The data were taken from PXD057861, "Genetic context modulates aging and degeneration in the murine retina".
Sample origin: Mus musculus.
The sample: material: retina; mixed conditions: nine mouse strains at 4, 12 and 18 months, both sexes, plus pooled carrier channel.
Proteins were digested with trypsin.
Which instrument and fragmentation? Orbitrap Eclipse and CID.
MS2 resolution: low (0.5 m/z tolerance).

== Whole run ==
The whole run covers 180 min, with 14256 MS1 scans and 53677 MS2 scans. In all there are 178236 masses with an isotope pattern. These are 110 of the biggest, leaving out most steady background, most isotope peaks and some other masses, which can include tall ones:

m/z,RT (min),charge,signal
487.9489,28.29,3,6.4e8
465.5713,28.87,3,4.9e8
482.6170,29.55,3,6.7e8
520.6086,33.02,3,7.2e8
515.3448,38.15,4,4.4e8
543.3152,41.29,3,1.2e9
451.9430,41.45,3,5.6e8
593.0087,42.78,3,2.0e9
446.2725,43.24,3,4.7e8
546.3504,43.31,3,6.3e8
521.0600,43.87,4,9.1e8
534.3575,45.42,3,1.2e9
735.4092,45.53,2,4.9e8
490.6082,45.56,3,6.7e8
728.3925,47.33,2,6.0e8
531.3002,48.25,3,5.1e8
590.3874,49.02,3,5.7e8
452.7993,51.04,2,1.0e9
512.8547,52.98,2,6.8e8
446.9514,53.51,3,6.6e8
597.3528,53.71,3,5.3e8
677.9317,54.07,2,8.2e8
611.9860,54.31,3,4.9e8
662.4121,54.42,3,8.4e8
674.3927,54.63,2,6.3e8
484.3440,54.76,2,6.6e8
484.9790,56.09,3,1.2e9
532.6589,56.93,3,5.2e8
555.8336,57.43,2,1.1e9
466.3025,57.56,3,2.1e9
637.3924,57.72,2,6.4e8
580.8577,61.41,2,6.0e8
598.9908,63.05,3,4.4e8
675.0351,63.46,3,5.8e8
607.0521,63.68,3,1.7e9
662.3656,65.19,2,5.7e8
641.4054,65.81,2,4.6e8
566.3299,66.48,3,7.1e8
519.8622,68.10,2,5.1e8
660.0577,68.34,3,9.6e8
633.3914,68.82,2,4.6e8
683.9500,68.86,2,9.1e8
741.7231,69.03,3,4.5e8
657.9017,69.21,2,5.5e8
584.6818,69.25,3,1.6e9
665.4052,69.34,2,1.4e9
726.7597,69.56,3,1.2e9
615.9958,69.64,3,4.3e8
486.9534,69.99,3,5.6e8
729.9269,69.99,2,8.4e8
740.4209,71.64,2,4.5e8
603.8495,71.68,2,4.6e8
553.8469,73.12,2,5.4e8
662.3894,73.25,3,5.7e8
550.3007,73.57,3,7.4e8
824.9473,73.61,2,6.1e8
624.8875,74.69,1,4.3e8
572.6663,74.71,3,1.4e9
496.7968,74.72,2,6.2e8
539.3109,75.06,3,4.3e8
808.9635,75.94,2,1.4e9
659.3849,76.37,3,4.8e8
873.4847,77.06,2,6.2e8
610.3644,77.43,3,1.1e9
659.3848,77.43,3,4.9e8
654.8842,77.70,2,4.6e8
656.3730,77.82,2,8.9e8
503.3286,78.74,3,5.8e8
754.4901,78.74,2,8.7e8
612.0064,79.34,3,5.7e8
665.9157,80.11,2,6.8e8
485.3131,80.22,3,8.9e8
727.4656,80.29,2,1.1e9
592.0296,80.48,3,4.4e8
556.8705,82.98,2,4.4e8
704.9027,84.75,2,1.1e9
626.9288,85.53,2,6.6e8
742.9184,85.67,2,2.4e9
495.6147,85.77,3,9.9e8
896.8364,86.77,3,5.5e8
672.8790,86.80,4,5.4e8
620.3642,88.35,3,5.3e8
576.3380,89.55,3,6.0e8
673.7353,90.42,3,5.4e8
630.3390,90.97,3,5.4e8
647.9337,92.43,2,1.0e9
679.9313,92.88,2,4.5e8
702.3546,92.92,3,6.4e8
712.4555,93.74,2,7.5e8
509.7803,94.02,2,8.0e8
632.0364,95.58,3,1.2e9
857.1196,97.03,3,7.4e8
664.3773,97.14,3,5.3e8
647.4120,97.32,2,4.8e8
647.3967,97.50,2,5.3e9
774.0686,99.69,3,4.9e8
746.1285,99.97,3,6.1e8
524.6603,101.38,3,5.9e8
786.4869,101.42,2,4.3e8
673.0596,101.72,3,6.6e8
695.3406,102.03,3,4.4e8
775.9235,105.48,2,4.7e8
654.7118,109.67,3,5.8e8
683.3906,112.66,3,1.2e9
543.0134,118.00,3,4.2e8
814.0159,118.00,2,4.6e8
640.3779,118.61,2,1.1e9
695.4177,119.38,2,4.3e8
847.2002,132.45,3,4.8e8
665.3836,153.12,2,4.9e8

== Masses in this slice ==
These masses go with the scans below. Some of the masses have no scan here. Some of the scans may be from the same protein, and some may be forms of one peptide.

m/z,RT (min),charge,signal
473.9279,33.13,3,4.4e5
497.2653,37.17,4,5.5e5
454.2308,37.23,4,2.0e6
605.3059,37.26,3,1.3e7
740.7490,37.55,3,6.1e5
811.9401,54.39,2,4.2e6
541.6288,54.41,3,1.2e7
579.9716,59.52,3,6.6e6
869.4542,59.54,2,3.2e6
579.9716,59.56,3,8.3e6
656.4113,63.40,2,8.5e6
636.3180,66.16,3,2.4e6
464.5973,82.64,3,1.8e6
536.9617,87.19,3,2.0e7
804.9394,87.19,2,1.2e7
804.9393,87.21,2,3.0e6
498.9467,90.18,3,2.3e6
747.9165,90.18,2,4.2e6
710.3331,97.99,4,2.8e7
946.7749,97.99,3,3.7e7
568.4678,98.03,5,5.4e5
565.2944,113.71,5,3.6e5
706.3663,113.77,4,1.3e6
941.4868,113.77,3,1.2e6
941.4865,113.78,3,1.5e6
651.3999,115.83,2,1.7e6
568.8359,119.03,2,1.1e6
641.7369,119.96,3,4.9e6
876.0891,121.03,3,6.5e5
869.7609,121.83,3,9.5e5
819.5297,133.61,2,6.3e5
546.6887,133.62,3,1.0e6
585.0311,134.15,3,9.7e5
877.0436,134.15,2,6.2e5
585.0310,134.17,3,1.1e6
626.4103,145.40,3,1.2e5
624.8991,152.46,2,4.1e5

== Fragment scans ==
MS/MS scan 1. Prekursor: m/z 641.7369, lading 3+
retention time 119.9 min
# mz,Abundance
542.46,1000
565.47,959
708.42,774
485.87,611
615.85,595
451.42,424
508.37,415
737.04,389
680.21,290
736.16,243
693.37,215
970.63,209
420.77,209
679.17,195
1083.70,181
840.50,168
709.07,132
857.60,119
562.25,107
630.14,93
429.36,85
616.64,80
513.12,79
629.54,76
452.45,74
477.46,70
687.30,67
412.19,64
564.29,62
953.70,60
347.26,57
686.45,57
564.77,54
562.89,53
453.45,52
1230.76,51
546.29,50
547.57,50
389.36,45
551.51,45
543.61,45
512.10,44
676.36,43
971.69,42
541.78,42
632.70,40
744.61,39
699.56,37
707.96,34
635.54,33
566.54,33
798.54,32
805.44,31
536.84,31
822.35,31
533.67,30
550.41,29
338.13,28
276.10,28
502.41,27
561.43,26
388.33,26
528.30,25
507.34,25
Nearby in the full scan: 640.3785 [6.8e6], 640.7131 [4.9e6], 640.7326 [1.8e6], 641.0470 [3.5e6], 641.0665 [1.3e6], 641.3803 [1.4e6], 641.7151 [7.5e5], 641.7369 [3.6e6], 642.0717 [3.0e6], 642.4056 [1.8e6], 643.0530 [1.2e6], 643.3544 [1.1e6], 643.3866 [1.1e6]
Peak labels: y1 at 451.42; y2 at 508.37; y3 at 565.47; y4 at 693.37; y4++ at 347.26; y5 at 840.50; y5++ at 420.77; b2 at 546.29; b4 at 744.61; b5 at 857.60; b5++ at 429.36; b6 at 970.63; b6++ at 485.87; b7 at 1083.70; b7++ at 542.46; b8 at 1230.76; b8++ at 615.85; b9++ at 680.21; b10++ at 708.42; b11++ at 737.04; y4-NH3 at 676.36; y1 iso1 at 452.45; y3 iso1 at 566.54; b6 iso1 at 971.69
Putative peptide: (tmtpro)-QLPTLILFQGGK(tmtpro) (confidence 99%)

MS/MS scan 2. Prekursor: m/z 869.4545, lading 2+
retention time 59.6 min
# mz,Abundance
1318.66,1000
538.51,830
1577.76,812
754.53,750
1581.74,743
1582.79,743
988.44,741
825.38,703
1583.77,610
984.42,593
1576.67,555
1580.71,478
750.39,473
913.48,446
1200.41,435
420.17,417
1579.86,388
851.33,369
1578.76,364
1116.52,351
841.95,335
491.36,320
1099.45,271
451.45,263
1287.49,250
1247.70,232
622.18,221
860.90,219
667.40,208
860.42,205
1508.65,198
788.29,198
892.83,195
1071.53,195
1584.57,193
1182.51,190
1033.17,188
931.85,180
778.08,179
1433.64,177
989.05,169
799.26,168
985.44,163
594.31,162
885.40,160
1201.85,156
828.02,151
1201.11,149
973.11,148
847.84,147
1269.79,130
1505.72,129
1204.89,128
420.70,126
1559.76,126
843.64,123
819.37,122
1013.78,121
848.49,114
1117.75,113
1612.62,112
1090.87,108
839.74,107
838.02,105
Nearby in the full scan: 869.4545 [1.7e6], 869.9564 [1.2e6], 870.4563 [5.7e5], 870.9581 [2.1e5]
Peak labels: y1 at 451.45; y2 at 538.51; y3 at 667.40; y4 at 754.53; y5 at 825.38; y6 at 988.44; y7 at 1116.52; y8 at 1247.70; y9 at 1318.66; b1 at 420.17; b2 at 491.36; b3 at 622.18; b4 at 750.39; b5 at 913.48; b6 at 984.42; b7 at 1071.53; b8 at 1200.41; b9 at 1287.49; y7-NH3 at 1099.45; b8-H2O at 1182.51; a3 at 594.31; a5 at 885.40; precursor-H2O++ at 860.42; b6 iso1 at 985.44
Putative peptide: (tmtpro)-DAMQYASESK(tmtpro) (confidence 99%)

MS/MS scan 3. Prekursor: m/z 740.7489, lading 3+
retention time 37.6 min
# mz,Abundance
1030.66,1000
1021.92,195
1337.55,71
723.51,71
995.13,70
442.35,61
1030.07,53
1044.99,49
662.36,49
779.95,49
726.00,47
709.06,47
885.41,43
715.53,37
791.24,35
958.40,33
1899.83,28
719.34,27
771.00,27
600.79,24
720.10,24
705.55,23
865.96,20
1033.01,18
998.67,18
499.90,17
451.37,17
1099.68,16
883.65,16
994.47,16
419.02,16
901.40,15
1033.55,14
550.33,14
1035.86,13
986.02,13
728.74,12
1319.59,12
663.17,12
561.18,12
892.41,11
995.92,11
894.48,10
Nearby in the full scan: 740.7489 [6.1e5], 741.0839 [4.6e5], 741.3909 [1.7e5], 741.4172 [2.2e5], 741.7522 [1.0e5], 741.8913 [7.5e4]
Peak labels: y2++ at 442.35; y5++ at 600.79; y7++ at 715.53; y8++ at 779.95; b4 at 662.36; b5 at 791.24; b6 at 892.41; b10 at 1337.55; b11++ at 885.41; y8-H2O++ at 771.00; b4 iso1 at 663.17
Putative peptide: (tmtpro)-NAGDETQTTDK(tmtpro)K(tmtpro) (confidence 99%)

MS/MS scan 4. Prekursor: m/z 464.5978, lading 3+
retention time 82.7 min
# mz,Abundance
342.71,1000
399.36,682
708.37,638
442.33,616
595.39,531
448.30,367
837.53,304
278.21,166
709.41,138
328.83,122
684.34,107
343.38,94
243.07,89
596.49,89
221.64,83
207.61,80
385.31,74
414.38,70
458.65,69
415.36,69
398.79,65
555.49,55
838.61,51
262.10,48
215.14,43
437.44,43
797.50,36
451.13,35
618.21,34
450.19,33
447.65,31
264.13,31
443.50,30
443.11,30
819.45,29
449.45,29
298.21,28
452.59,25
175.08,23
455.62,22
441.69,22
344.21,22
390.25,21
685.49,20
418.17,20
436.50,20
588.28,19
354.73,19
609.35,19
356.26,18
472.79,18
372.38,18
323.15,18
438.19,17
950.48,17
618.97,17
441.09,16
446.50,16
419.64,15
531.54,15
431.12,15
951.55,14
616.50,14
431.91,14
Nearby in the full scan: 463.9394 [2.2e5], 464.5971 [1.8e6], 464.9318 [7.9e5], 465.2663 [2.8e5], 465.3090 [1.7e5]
Peak labels: y1 at 175.08; y2 at 262.10; y3 at 448.30; y4 at 595.39; y4++ at 298.21; y5 at 708.37; y6 at 837.53; b1 at 442.33; b1++ at 221.64; b2 at 555.49; b2++ at 278.21; b3 at 684.34; b3++ at 342.71; b4 at 797.50; b4++ at 399.36; y6-H2O at 819.45; a1 at 414.38; y3 iso1 at 449.45; y4 iso1 at 596.49; b3 iso1 at 685.49; y5 iso1 at 709.41; y6 iso1 at 838.61
Putative peptide: (tmtpro)-HLELFWSR (confidence 99%)

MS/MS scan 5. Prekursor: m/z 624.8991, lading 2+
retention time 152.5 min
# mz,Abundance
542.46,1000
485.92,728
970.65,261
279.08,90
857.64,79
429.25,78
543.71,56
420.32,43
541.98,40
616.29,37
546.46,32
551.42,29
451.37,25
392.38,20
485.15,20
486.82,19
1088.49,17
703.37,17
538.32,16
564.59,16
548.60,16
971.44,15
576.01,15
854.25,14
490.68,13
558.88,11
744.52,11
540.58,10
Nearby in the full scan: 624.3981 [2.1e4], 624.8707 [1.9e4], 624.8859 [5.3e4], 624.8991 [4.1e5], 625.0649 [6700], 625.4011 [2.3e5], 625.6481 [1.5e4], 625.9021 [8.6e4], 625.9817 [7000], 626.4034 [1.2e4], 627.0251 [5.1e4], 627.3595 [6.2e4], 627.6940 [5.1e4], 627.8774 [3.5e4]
Relative to scan 1, the neutral mass is about 674.41 Da lighter. Recurring here: that scan's b2, b4, b5 and b6.
Peak labels: y2 at 279.08; y3 at 392.38; b2 at 546.46; b4 at 744.52; b5 at 857.64; b6 at 970.65
Putative peptide: (tmtpro)-QLPTLILF (confidence 99%)

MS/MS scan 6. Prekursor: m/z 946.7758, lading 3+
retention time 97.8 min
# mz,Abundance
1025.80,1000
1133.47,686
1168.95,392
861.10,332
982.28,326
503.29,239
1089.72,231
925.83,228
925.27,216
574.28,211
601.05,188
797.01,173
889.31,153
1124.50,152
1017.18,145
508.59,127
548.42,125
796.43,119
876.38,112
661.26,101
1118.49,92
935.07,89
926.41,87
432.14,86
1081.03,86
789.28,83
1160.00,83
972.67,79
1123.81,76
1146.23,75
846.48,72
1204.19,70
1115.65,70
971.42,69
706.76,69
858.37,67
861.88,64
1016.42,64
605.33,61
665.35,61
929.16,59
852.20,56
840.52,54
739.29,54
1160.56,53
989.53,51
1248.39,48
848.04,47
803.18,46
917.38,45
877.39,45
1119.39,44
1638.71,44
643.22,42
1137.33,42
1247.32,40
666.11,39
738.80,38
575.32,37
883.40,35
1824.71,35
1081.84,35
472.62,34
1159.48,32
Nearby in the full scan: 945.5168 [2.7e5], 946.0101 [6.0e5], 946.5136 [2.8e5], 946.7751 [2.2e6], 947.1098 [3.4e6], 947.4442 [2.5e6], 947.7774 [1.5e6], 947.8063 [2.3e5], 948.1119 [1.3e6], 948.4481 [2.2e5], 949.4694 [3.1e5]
Peak labels: y2 at 548.42; y3 at 605.33; y7++ at 508.59; y9++ at 601.05; y10++ at 665.35; y11++ at 738.80; y12++ at 796.43; y13++ at 861.10; y14++ at 925.83; y15++ at 982.28; y16++ at 1025.80; y17++ at 1089.72; y18++ at 1133.47; y19++ at 1168.95; y20++ at 1204.19; y22+++ at 889.31; b3 at 432.14; b4 at 503.29; b5 at 574.28; b6 at 661.26; b7 at 789.28; b8 at 876.38; b10 at 1118.49; b14 at 1638.71; b21++ at 1146.23; b6-H2O at 643.22; b8-H2O at 858.37; b9-H2O at 971.42; y18-NH3++ or y18-H2O++ at 1124.50; y19-NH3++ or y19-H2O++ at 1160.00; b5 iso1 at 575.32; b8 iso1 at 877.39; b10 iso1 at 1119.39
Putative peptide: (ac)-MEEAASQSLEEDFEGQATHTGPK(tmtpro) (confidence 99%)

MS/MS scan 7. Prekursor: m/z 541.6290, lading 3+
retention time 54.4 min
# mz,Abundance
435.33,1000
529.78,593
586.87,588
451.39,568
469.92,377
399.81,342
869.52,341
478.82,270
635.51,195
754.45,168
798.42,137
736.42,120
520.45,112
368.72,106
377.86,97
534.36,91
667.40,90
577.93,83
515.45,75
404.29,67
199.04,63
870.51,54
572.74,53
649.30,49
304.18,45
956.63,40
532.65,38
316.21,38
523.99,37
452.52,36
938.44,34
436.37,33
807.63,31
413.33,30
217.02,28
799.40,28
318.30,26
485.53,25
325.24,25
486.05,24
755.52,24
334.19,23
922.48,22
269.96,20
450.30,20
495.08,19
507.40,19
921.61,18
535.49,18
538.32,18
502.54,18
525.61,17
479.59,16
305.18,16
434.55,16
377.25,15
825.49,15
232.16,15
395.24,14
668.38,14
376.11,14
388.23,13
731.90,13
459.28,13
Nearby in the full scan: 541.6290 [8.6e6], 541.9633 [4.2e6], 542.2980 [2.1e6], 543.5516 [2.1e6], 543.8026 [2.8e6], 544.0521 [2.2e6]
Compared with scan 2, the neutral mass is about 115.03 Da lighter. Recurring here: scan 2's y1, y3, y4 and y5. Shifted by that mass: that scan's b4 to 635.51 (b3 here), b5 to 798.42 (b4 here), b6 to 869.52 (b5 here), b7 to 956.63 (b6 here).
Peak labels: y1 at 451.39; y3 at 667.40; y3++ at 334.19; y4 at 754.45; y4++ at 377.86; y5 at 825.49; y5++ at 413.33; b3 at 635.51; b4 at 798.42; b4++ at 399.81; b5 at 869.52; b5++ at 435.33; b6 at 956.63; b6++ at 478.82; b8++ at 586.87; y2-H2O at 520.45; y4-H2O at 736.42; y4-H2O++ at 368.72; y5-H2O++ at 404.29; b6-H2O++ at 469.92; b7-H2O++ at 534.36; b8-H2O++ at 577.93; y1 iso1 at 452.52; y3 iso1 at 668.38; y4 iso1 at 755.52; b4 iso1 at 799.40; b5 iso1 at 870.51
Putative peptide: (tmtpro)-AMQYASESK(tmtpro) (confidence 99%)

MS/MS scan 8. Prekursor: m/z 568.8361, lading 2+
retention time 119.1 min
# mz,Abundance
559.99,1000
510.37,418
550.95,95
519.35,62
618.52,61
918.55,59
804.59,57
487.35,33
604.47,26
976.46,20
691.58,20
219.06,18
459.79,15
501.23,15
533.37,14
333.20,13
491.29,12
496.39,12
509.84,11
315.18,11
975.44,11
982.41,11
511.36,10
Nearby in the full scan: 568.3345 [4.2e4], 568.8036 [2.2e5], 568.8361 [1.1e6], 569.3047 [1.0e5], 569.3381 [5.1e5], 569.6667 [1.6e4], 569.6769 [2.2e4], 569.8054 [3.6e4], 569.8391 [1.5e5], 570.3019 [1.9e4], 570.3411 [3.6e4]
Peak labels: y3 at 333.20; b1 at 491.29; b2 at 604.47; b4 at 804.59; b5 at 918.55; precursor-H2O++ at 559.99
Putative peptide: (tmtpro)-WISLNTV (confidence 85%) / none of these (confidence 15%)

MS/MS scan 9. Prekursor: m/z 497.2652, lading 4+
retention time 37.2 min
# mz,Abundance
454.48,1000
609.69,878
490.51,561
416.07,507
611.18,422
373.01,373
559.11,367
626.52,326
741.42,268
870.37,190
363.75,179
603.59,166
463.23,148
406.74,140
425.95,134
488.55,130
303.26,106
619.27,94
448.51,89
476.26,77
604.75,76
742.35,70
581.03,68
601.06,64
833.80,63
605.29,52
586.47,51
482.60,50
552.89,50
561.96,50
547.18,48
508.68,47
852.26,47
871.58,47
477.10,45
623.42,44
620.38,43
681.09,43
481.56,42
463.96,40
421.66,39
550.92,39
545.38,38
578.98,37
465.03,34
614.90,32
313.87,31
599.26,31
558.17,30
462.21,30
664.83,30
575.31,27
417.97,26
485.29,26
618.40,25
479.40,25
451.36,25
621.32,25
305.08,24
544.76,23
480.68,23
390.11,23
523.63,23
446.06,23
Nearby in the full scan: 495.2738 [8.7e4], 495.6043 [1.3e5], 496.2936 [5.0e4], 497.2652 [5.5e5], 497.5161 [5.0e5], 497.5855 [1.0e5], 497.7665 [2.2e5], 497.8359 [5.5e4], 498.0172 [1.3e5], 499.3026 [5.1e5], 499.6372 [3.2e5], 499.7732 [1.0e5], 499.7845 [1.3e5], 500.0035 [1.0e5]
Peak labels: y3 at 303.26; y4 at 463.23; y5 at 626.52; y6 at 741.42; y7 at 870.37; b2++ at 425.95; b3++ at 490.51; b4++ at 559.11; b5++ at 623.42; b5+++ at 416.07; b6+++ at 454.48; y6 iso1 at 742.35
Putative peptide: (tmtpro)-LK(tmtpro)EHEDYC(cam)GAR (confidence 99%)

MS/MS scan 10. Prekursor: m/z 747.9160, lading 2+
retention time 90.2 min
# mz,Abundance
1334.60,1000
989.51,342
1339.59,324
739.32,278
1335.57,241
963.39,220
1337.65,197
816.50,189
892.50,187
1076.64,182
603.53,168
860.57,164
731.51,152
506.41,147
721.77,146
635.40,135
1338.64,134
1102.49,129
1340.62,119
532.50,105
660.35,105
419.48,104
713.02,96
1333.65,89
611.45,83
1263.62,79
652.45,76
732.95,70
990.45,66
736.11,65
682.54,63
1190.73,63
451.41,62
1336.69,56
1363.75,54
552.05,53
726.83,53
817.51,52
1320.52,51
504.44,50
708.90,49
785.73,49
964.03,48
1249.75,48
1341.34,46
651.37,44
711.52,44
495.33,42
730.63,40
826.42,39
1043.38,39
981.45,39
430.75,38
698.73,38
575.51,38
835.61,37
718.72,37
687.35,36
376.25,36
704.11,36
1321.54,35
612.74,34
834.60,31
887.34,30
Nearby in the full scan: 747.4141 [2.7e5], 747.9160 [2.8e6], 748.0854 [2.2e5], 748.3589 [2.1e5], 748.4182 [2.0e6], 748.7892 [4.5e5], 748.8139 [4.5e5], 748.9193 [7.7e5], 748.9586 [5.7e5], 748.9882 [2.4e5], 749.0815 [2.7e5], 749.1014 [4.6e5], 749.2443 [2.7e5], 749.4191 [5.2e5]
Peak labels: y4 at 506.41; y5 at 635.40; y7 at 835.61; y8 at 892.50; y9 at 963.39; y10 at 1076.64; b1 at 419.48; b2 at 532.50; b3 at 603.53; b4 at 660.35; b5 at 731.51; b6 at 860.57; b7 at 989.51; b8 at 1102.49; b9 at 1249.75; y3-NH3 at 376.25; a2 at 504.44; a3 at 575.51; b7 iso1 at 990.45
Putative peptide: (tmtpro)-NLAGAEELFAR (confidence 99%)

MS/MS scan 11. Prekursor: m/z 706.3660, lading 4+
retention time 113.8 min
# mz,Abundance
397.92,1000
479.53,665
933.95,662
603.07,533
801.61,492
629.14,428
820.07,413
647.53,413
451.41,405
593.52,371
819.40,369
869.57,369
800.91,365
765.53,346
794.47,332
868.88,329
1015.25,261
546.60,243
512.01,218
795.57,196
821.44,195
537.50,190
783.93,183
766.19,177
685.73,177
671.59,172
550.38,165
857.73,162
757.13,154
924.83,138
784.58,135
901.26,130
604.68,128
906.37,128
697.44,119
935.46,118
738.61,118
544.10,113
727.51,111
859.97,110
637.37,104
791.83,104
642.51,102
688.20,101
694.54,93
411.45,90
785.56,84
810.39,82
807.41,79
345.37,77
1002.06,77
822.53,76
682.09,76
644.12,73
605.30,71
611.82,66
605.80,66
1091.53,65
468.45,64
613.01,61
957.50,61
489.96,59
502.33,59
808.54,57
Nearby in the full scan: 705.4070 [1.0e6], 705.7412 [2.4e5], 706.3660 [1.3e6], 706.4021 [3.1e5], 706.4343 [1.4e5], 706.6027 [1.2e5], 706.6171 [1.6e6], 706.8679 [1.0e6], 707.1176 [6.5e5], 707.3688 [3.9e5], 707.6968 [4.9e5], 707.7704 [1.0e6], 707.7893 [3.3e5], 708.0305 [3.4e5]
Peak labels: y1 at 451.41; y2 at 550.38; y3 at 697.44; y4 at 794.47; y4++ at 397.92; y5 at 957.50; y5++ at 479.53; y6++ at 544.10; y7++ at 593.52; y8++ at 629.14; y10++ at 765.53; y11++ at 800.91; y12++ at 857.73; y13++ at 901.26; b3 at 637.37; b5 at 821.44; b6 at 935.46; b10++ at 647.53; b11++ at 727.51; b12++ at 783.93; b13++ at 819.40; b14++ at 868.88; b15++ at 933.95; b16++ at 1015.25; b8-H2O at 1091.53; b13-H2O++ at 810.39; b14-H2O++ at 859.97; y4 iso1 at 795.57; b5 iso1 at 822.53
Putative peptide: (tmtpro)-GC(cam)DALNSSLAC(cam)LAVEYPM(ox)VK(tmtpro) (confidence 99%)

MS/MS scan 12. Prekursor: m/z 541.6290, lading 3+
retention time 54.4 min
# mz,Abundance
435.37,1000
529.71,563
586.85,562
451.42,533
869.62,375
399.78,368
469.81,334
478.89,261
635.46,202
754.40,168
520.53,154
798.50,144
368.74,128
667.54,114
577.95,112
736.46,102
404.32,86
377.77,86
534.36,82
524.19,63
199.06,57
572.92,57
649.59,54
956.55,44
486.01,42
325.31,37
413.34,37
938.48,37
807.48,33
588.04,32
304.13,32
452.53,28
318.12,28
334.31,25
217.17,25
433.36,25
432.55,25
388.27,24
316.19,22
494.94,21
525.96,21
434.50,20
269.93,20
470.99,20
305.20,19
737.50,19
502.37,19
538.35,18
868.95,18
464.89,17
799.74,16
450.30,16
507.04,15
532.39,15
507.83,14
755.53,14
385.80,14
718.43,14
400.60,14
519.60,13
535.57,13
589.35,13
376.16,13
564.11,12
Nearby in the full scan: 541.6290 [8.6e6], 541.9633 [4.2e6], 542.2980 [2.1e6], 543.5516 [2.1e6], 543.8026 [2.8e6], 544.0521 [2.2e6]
The same precursor as scan 7 and at about the same time. Shared peaks include scan 7's b6++, b8++, y1, y3, y3++, y4, y4++ and y5++.
Peak labels: y1 at 451.42; y2++ at 269.93; y3 at 667.54; y3++ at 334.31; y4 at 754.40; y4++ at 377.77; y5++ at 413.34; y6++ at 494.94; b3 at 635.46; b4 at 798.50; b4++ at 399.78; b5 at 869.62; b5++ at 435.37; b6 at 956.55; b6++ at 478.89; b8++ at 586.85; y1-H2O at 433.36; y2-H2O at 520.53; y4-H2O++ at 368.74; y5-H2O++ at 404.32; b6-H2O++ at 469.81; b7-H2O++ at 534.36; b8-H2O++ at 577.95; y1 iso1 at 452.53; y4 iso1 at 755.53
Putative peptide: (tmtpro)-AMQYASESK(tmtpro) (confidence 99%)

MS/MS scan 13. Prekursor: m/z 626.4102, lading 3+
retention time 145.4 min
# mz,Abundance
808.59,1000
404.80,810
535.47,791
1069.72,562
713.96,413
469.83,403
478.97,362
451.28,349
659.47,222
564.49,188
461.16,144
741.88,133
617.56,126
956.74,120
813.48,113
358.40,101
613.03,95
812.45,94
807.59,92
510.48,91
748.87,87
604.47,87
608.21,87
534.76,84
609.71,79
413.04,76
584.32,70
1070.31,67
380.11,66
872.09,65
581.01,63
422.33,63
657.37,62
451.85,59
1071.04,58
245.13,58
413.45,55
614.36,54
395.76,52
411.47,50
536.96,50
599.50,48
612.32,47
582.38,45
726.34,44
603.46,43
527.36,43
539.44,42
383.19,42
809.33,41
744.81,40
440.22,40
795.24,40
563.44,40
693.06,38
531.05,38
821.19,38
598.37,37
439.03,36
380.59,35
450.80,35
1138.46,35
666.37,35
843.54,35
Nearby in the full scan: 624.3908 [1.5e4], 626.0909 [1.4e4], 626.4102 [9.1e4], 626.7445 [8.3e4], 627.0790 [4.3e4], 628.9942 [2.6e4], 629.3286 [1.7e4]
Peak labels: y1 at 451.28; y2 at 564.49; y4 at 808.59; y4++ at 404.80; b4 at 659.47; b6 at 843.54; b6++ at 422.33; b7 at 956.74; b7++ at 478.97; b8 at 1069.72; b8++ at 535.47; b11++ at 713.96; b7-H2O++ at 469.83
Putative peptide: (tmtpro)-ALGIPSLLPFLK(tmtpro) (confidence 99%)

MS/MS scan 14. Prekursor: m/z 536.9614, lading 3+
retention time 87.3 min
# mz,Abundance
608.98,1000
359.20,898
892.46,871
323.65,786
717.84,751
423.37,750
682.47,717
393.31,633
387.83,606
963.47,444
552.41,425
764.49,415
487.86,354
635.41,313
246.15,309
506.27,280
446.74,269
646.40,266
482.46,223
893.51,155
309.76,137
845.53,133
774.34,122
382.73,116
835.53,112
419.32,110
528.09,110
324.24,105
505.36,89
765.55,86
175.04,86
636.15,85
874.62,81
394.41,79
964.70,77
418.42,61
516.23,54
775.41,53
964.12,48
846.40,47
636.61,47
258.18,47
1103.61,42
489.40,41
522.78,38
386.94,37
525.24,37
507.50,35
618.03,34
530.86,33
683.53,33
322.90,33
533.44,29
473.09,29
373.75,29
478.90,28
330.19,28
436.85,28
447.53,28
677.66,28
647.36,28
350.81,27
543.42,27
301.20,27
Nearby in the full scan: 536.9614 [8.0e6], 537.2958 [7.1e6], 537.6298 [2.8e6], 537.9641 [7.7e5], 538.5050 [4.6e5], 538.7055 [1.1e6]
Against scan 10, this peptide measures about 114.04 Da heavier. The peaks in common include scan 10's b1, y4, y5, y7, y8 and y9. Moved by the same mass: that scan's b2 to 646.40 (b3 here), b4 to 774.34 (b5 here), b5 to 845.53 (b6 here), b7 to 1103.61 (b8 here).
Peak labels: y1 at 175.04; y2 at 246.15; y3 at 393.31; y4 at 506.27; y5 at 635.41; y6 at 764.49; y6++ at 382.73; y7 at 835.53; y7++ at 418.42; y8 at 892.46; y8++ at 446.74; y9 at 963.47; y9++ at 482.46; b1 at 419.32; b2 at 533.44; b3 at 646.40; b4++ at 359.20; b5 at 774.34; b5++ at 387.83; b6 at 845.53; b6++ at 423.37; b7++ at 487.86; b8 at 1103.61; b8++ at 552.41; b9++ at 608.98; b10++ at 682.47; b11++ at 717.84; y4-NH3 at 489.40; y6-H2O++ at 373.75; b2-NH3 at 516.23; b7-H2O++ at 478.90; b8-H2O++ at 543.42; a2 at 505.36; y3 iso1 at 394.41; b3 iso1 at 647.36; y6 iso1 at 765.55; b5 iso1 at 775.41; b6 iso1 at 846.40; y8 iso1 at 893.51
Putative peptide: (tmtpro)-NNLAGAEELFAR (confidence 99%)

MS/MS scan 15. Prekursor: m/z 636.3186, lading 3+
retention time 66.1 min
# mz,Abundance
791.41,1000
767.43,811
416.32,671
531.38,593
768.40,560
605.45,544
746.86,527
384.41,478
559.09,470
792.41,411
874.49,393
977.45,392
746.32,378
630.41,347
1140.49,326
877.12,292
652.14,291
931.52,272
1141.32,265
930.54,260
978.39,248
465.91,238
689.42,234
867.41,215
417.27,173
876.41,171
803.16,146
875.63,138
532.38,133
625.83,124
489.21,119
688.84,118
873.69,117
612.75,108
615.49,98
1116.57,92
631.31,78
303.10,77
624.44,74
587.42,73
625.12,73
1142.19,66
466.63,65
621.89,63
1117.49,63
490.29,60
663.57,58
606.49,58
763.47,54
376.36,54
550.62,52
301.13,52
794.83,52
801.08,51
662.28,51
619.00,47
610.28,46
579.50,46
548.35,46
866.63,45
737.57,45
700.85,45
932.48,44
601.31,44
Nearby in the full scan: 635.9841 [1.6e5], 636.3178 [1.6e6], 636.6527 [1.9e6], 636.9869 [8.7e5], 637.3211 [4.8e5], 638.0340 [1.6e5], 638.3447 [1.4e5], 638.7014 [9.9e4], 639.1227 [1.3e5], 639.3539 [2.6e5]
Peak labels: y3 at 416.32; y4 at 531.38; y5 at 630.41; y6 at 767.43; y6++ at 384.41; y7 at 930.54; y7++ at 465.91; y8 at 1116.57; y8++ at 559.09; y10++ at 652.14; b1 at 376.36; b3 at 605.45; b4 at 662.28; b5 at 791.41; b6 at 977.45; b6++ at 489.21; b7 at 1140.49; b9++ at 688.84; b10++ at 746.32; b11++ at 803.16; b12++ at 867.41; b3-H2O at 587.42; a5 at 763.47; y3 iso1 at 417.27; y4 iso1 at 532.38; b3 iso1 at 606.49; y5 iso1 at 631.31; b5 iso1 at 792.41; b6 iso1 at 978.39; y8 iso1 at 1117.49; b7 iso1 at 1141.32
Putative peptide: (tmtpro)-ANDGEWYHVDIQR (confidence 99%)

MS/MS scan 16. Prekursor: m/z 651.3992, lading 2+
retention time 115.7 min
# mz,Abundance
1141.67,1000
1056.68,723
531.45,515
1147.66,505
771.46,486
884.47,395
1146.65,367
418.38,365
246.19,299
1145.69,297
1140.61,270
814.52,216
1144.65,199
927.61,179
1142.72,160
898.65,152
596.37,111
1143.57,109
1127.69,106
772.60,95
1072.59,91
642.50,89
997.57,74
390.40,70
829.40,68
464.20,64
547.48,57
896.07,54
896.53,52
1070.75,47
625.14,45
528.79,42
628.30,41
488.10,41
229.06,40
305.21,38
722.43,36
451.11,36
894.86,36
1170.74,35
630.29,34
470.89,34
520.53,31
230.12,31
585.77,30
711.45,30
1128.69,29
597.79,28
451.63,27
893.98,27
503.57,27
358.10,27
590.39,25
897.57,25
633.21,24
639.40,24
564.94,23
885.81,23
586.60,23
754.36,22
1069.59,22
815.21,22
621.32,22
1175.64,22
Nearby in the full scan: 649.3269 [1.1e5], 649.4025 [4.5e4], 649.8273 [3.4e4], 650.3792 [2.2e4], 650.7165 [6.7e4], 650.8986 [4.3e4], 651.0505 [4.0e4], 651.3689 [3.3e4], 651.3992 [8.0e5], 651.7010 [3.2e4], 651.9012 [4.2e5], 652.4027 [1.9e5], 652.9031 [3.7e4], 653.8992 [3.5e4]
Peak labels: y2 at 246.19; y6 at 771.46; y7 at 884.47; b1 at 418.38; b2 at 531.45; b4 at 814.52; b5 at 927.61; b6 at 1056.68; b7 at 1127.69; y2-NH3 at 229.06; y6-NH3 at 754.36; a1 at 390.40; a2 at 503.57; precursor-H2O++ at 642.50; y6 iso1 at 772.60; b7 iso1 at 1128.69
Putative peptide: (tmtpro)-LLPWLEAR (confidence 99%)

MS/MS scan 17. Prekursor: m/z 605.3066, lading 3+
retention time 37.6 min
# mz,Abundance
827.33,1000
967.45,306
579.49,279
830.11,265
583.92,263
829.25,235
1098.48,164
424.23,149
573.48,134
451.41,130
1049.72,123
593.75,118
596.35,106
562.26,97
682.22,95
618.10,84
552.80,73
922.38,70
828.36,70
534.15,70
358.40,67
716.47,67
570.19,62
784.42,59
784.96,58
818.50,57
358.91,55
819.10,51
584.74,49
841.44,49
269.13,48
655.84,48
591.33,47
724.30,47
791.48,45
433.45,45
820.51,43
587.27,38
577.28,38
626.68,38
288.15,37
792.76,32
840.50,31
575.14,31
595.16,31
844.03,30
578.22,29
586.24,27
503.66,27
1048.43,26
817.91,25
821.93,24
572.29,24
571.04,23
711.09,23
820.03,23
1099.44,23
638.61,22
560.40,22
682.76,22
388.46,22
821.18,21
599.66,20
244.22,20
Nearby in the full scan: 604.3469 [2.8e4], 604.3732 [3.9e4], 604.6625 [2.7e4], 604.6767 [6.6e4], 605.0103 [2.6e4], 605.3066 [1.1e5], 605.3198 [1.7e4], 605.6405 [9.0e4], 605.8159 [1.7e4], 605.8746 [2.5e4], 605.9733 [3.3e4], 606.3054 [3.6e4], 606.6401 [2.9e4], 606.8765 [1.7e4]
Peak labels: y1 at 451.41; y2 at 579.49; y3 at 716.47; y4++ at 424.23; b3 at 724.30; b5 at 967.45; b6 at 1098.48; b7++ at 618.10; b6 iso1 at 1099.44
Putative peptide: (tmtpro)-QC(cam)MQDMHQK(tmtpro) (confidence 99%)

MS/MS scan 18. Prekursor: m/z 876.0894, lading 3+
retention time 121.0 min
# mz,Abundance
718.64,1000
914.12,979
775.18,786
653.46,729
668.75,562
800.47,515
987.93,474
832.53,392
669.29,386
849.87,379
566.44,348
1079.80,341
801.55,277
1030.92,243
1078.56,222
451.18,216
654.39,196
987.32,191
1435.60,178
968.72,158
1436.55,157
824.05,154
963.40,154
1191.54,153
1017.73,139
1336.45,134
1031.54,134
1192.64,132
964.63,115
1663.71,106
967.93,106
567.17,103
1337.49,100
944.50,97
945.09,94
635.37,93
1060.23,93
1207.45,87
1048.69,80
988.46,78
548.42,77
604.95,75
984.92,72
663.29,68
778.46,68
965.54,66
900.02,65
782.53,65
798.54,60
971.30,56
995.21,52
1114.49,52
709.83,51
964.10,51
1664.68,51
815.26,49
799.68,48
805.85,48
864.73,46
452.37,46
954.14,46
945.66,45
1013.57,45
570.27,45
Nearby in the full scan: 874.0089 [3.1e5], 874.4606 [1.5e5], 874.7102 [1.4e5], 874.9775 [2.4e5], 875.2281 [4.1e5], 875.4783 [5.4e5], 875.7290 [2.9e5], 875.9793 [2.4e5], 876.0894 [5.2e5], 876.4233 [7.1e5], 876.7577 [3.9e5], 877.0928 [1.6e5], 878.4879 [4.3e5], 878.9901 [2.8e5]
Peak labels: y1 at 451.18; y2 at 566.44; y3 at 653.46; y4 at 800.47; y5 at 963.40; y6 at 1078.56; y7 at 1191.54; b4 at 663.29; b8 at 1207.45; b9 at 1336.45; b9++ at 668.75; b10 at 1435.60; b10++ at 718.64; b11++ at 775.18; b12 at 1663.71; b13++ at 914.12; b14++ at 987.93; y4-H2O at 782.53; y3-H2O or a4 at 635.37; b15++ or y14-H2O++ at 1030.92; b16-H2O++ or b7 at 1079.80; y1 iso1 at 452.37; y3 iso1 at 654.39; y4 iso1 at 801.55; y7 iso1 at 1192.64; b9 iso1 at 1337.49; b10 iso1 at 1436.55; b12 iso1 at 1664.68
Putative peptide: (tmtpro)-ADGDWDDQEVLDYFSDK(tmtpro) (confidence 99%)

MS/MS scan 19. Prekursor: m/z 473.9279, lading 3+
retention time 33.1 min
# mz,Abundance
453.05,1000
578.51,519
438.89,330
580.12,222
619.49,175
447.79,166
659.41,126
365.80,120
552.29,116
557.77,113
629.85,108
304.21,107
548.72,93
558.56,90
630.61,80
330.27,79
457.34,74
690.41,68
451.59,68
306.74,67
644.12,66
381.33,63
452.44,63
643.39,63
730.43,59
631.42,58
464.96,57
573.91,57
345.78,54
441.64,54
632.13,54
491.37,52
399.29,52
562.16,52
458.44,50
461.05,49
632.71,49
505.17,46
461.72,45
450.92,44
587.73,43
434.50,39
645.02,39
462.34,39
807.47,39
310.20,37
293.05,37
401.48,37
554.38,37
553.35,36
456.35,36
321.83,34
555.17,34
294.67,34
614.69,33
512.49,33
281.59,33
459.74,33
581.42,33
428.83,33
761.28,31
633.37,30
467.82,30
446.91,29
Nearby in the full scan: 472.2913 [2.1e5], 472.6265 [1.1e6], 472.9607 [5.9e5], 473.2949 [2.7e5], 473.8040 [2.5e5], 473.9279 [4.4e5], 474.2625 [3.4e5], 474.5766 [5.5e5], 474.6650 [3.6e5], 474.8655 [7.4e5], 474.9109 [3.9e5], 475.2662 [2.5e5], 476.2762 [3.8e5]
Peak labels: y3 at 399.29; y5 at 619.49; y6 at 690.41; b2 at 491.37; b4 at 659.41; b5 at 730.43; b5++ at 365.80; b9++ at 580.12
Putative peptide: (tmtpro)-VSPAAAGYHSR (confidence 99%)

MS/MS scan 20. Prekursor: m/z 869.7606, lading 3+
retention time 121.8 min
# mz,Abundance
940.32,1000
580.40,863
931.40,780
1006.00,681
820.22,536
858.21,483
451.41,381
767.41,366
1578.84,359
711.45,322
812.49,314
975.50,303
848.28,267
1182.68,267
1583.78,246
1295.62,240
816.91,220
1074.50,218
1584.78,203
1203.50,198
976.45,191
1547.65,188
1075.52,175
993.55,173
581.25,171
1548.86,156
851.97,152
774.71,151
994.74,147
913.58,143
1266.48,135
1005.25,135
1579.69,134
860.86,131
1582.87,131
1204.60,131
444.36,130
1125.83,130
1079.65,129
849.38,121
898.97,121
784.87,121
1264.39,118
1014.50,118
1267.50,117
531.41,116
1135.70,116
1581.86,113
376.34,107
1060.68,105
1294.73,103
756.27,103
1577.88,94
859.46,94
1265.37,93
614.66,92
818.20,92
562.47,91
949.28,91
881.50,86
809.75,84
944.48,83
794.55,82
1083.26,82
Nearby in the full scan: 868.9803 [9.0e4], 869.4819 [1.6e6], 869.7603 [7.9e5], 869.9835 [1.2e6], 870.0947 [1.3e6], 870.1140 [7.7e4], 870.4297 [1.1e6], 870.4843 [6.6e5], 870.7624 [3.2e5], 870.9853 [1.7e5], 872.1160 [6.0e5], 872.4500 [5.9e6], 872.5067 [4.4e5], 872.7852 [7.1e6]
Peak labels: none made
Putative peptide: no reliable match

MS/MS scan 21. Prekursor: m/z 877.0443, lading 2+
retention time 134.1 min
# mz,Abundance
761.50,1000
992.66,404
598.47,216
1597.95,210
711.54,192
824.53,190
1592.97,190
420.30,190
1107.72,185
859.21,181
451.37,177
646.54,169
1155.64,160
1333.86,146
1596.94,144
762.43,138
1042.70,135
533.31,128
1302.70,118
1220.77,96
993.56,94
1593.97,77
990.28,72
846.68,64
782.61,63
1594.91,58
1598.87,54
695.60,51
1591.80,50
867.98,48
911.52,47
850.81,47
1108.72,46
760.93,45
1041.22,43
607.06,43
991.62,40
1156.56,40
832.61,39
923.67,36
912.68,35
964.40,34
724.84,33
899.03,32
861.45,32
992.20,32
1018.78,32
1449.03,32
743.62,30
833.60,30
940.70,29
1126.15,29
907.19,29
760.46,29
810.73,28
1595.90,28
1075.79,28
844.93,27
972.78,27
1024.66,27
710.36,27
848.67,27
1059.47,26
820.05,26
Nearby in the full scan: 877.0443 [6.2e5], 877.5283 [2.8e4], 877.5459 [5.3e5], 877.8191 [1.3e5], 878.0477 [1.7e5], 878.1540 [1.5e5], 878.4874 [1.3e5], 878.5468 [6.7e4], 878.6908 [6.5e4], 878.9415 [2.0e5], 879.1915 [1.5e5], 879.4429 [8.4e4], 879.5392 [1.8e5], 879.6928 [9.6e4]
Peak labels: y1 at 451.37; y2 at 598.47; y3 at 711.54; y4 at 782.61; y6 at 992.66; y7 at 1107.72; y8 at 1220.77; y9 at 1333.86; b1 at 420.30; b2 at 533.31; b3 at 646.54; b4 at 761.50; b7 at 1042.70; b8 at 1155.64; b9 at 1302.70; b4-H2O at 743.62; b7-H2O at 1024.66; b4 iso1 at 762.43; y6 iso1 at 993.56; y7 iso1 at 1108.72; b8 iso1 at 1156.56
Putative peptide: (tmtpro)-DIIDLPALFK(tmtpro) (confidence 98%)

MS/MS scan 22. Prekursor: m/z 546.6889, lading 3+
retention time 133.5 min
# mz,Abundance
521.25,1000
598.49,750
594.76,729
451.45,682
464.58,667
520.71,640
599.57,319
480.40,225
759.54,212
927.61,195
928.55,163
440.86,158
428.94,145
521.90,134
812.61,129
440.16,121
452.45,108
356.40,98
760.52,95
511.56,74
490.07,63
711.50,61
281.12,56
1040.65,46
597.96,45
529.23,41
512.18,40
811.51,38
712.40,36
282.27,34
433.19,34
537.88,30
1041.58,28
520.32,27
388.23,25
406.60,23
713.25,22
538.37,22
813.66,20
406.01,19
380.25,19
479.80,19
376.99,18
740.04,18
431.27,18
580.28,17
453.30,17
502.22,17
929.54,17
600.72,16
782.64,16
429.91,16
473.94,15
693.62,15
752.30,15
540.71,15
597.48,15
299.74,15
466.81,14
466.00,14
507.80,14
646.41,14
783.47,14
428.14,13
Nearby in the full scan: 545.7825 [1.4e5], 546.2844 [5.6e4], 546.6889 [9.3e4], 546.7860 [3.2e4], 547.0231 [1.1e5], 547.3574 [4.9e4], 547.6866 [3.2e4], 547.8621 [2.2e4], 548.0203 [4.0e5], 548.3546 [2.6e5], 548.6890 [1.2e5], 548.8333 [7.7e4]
Against scan 21, this peptide measures about 115.03 Da lighter. Shared peaks include that scan's y1, y2 and y3. Moved by the same mass: scan 21's b7 to 927.61 (b6 here), b8 to 1040.65 (b7 here).
Peak labels: y1 at 451.45; y2 at 598.49; y3 at 711.50; y3++ at 356.40; y5++ at 440.16; b4 at 759.54; b5++ at 428.94; b6 at 927.61; b6++ at 464.58; b7 at 1040.65; b7++ at 521.25; b8++ at 594.76; y1 iso1 at 452.45; y2 iso1 at 599.57; y3 iso1 at 712.40; b4 iso1 at 760.52; b7 iso1 at 1041.58
Putative peptide: (tmtpro)-IIDLPALFK(tmtpro) (confidence 99%)

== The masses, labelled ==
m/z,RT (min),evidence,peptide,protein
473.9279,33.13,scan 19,(tmtpro)-VSPAAAGYHSR,Trafd1
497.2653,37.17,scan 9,(tmtpro)-LK(tmtpro)EHEDYC(cam)GAR,Trafd1
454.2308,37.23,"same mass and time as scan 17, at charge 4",(tmtpro)-QC(cam)MQDMHQK(tmtpro),Pdc
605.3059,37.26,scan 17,(tmtpro)-QC(cam)MQDMHQK(tmtpro),Pdc
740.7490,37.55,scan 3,(tmtpro)-NAGDETQTTDK(tmtpro)K(tmtpro),Pdpn
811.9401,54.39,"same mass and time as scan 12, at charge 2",(tmtpro)-AMQYASESK(tmtpro),Cltc
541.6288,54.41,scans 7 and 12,(tmtpro)-AMQYASESK(tmtpro),Cltc
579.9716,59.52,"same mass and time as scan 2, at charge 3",(tmtpro)-DAMQYASESK(tmtpro),Cltc
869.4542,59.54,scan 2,(tmtpro)-DAMQYASESK(tmtpro),Cltc
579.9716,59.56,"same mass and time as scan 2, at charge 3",(tmtpro)-DAMQYASESK(tmtpro),Cltc
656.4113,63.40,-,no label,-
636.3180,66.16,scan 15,(tmtpro)-ANDGEWYHVDIQR,Nrxn3
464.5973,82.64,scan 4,(tmtpro)-HLELFWSR,Cltc
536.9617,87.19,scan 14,(tmtpro)-NNLAGAEELFAR,Cltc
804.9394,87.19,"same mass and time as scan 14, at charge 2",(tmtpro)-NNLAGAEELFAR,Cltc
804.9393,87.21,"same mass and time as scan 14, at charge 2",(tmtpro)-NNLAGAEELFAR,Cltc
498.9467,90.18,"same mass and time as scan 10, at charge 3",(tmtpro)-NLAGAEELFAR,Cltc
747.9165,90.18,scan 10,(tmtpro)-NLAGAEELFAR,Cltc
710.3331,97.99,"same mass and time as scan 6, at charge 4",(ac)-MEEAASQSLEEDFEGQATHTGPK(tmtpro),Pdc
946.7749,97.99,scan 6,(ac)-MEEAASQSLEEDFEGQATHTGPK(tmtpro),Pdc
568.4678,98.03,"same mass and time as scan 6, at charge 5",(ac)-MEEAASQSLEEDFEGQATHTGPK(tmtpro),Pdc
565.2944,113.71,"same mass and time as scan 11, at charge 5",(tmtpro)-GC(cam)DALNSSLAC(cam)LAVEYPM(ox)VK(tmtpro),Pdc
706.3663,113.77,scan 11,(tmtpro)-GC(cam)DALNSSLAC(cam)LAVEYPM(ox)VK(tmtpro),Pdc
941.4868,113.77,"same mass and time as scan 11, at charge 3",(tmtpro)-GC(cam)DALNSSLAC(cam)LAVEYPM(ox)VK(tmtpro),Pdc
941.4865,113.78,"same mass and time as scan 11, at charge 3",(tmtpro)-GC(cam)DALNSSLAC(cam)LAVEYPM(ox)VK(tmtpro),Pdc
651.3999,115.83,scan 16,(tmtpro)-LLPWLEAR,Cltc
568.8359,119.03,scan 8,(tmtpro)-WISLNTV,Cltc
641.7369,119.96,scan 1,(tmtpro)-QLPTLILFQGGK(tmtpro),Tmx2
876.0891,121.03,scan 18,(tmtpro)-ADGDWDDQEVLDYFSDK(tmtpro),Bclaf1
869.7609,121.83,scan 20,no label,-
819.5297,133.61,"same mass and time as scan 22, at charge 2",(tmtpro)-IIDLPALFK(tmtpro),Padi2
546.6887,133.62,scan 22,(tmtpro)-IIDLPALFK(tmtpro),Padi2
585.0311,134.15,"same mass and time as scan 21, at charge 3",(tmtpro)-DIIDLPALFK(tmtpro),Padi2
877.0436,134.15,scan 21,(tmtpro)-DIIDLPALFK(tmtpro),Padi2
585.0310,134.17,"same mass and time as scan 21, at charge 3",(tmtpro)-DIIDLPALFK(tmtpro),Padi2
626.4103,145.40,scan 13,(tmtpro)-ALGIPSLLPFLK(tmtpro),Sf3b1
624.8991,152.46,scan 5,(tmtpro)-QLPTLILF,Tmx2

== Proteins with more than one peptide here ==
- Scans 1 and 5: 2 peptides of Thioredoxin-related transmembrane protein 2 (Tmx2, Q9D710). These scans cover residues 216-227 of its 295 residues.
- Scans 2, 4, 7, 8, 10, 12, 14 and 16: 7 peptides of Clathrin heavy chain 1 (Cltc, Q68FD5). These scans cover residues 113-119, 355-366, 858-865, 1335-1342 and 1536-1545 of its 1675 residues.
- Scans 6, 11 and 17: 3 peptides of Phosducin (Pdc, Q9QW08). These scans cover residues 1-23, 94-102 and 145-164 of its 244 residues.
- Scans 9 and 19: 2 peptides of TRAF-type zinc finger domain-containing protein 1 (Trafd1, Q3UDK1). These scans cover residues 102-112 and 550-560 of its 580 residues.
- Scans 21 and 22: 2 peptides of Protein-arginine deiminase type-2 (Padi2, Q08642). These scans cover residues 573-582 of its 673 residues.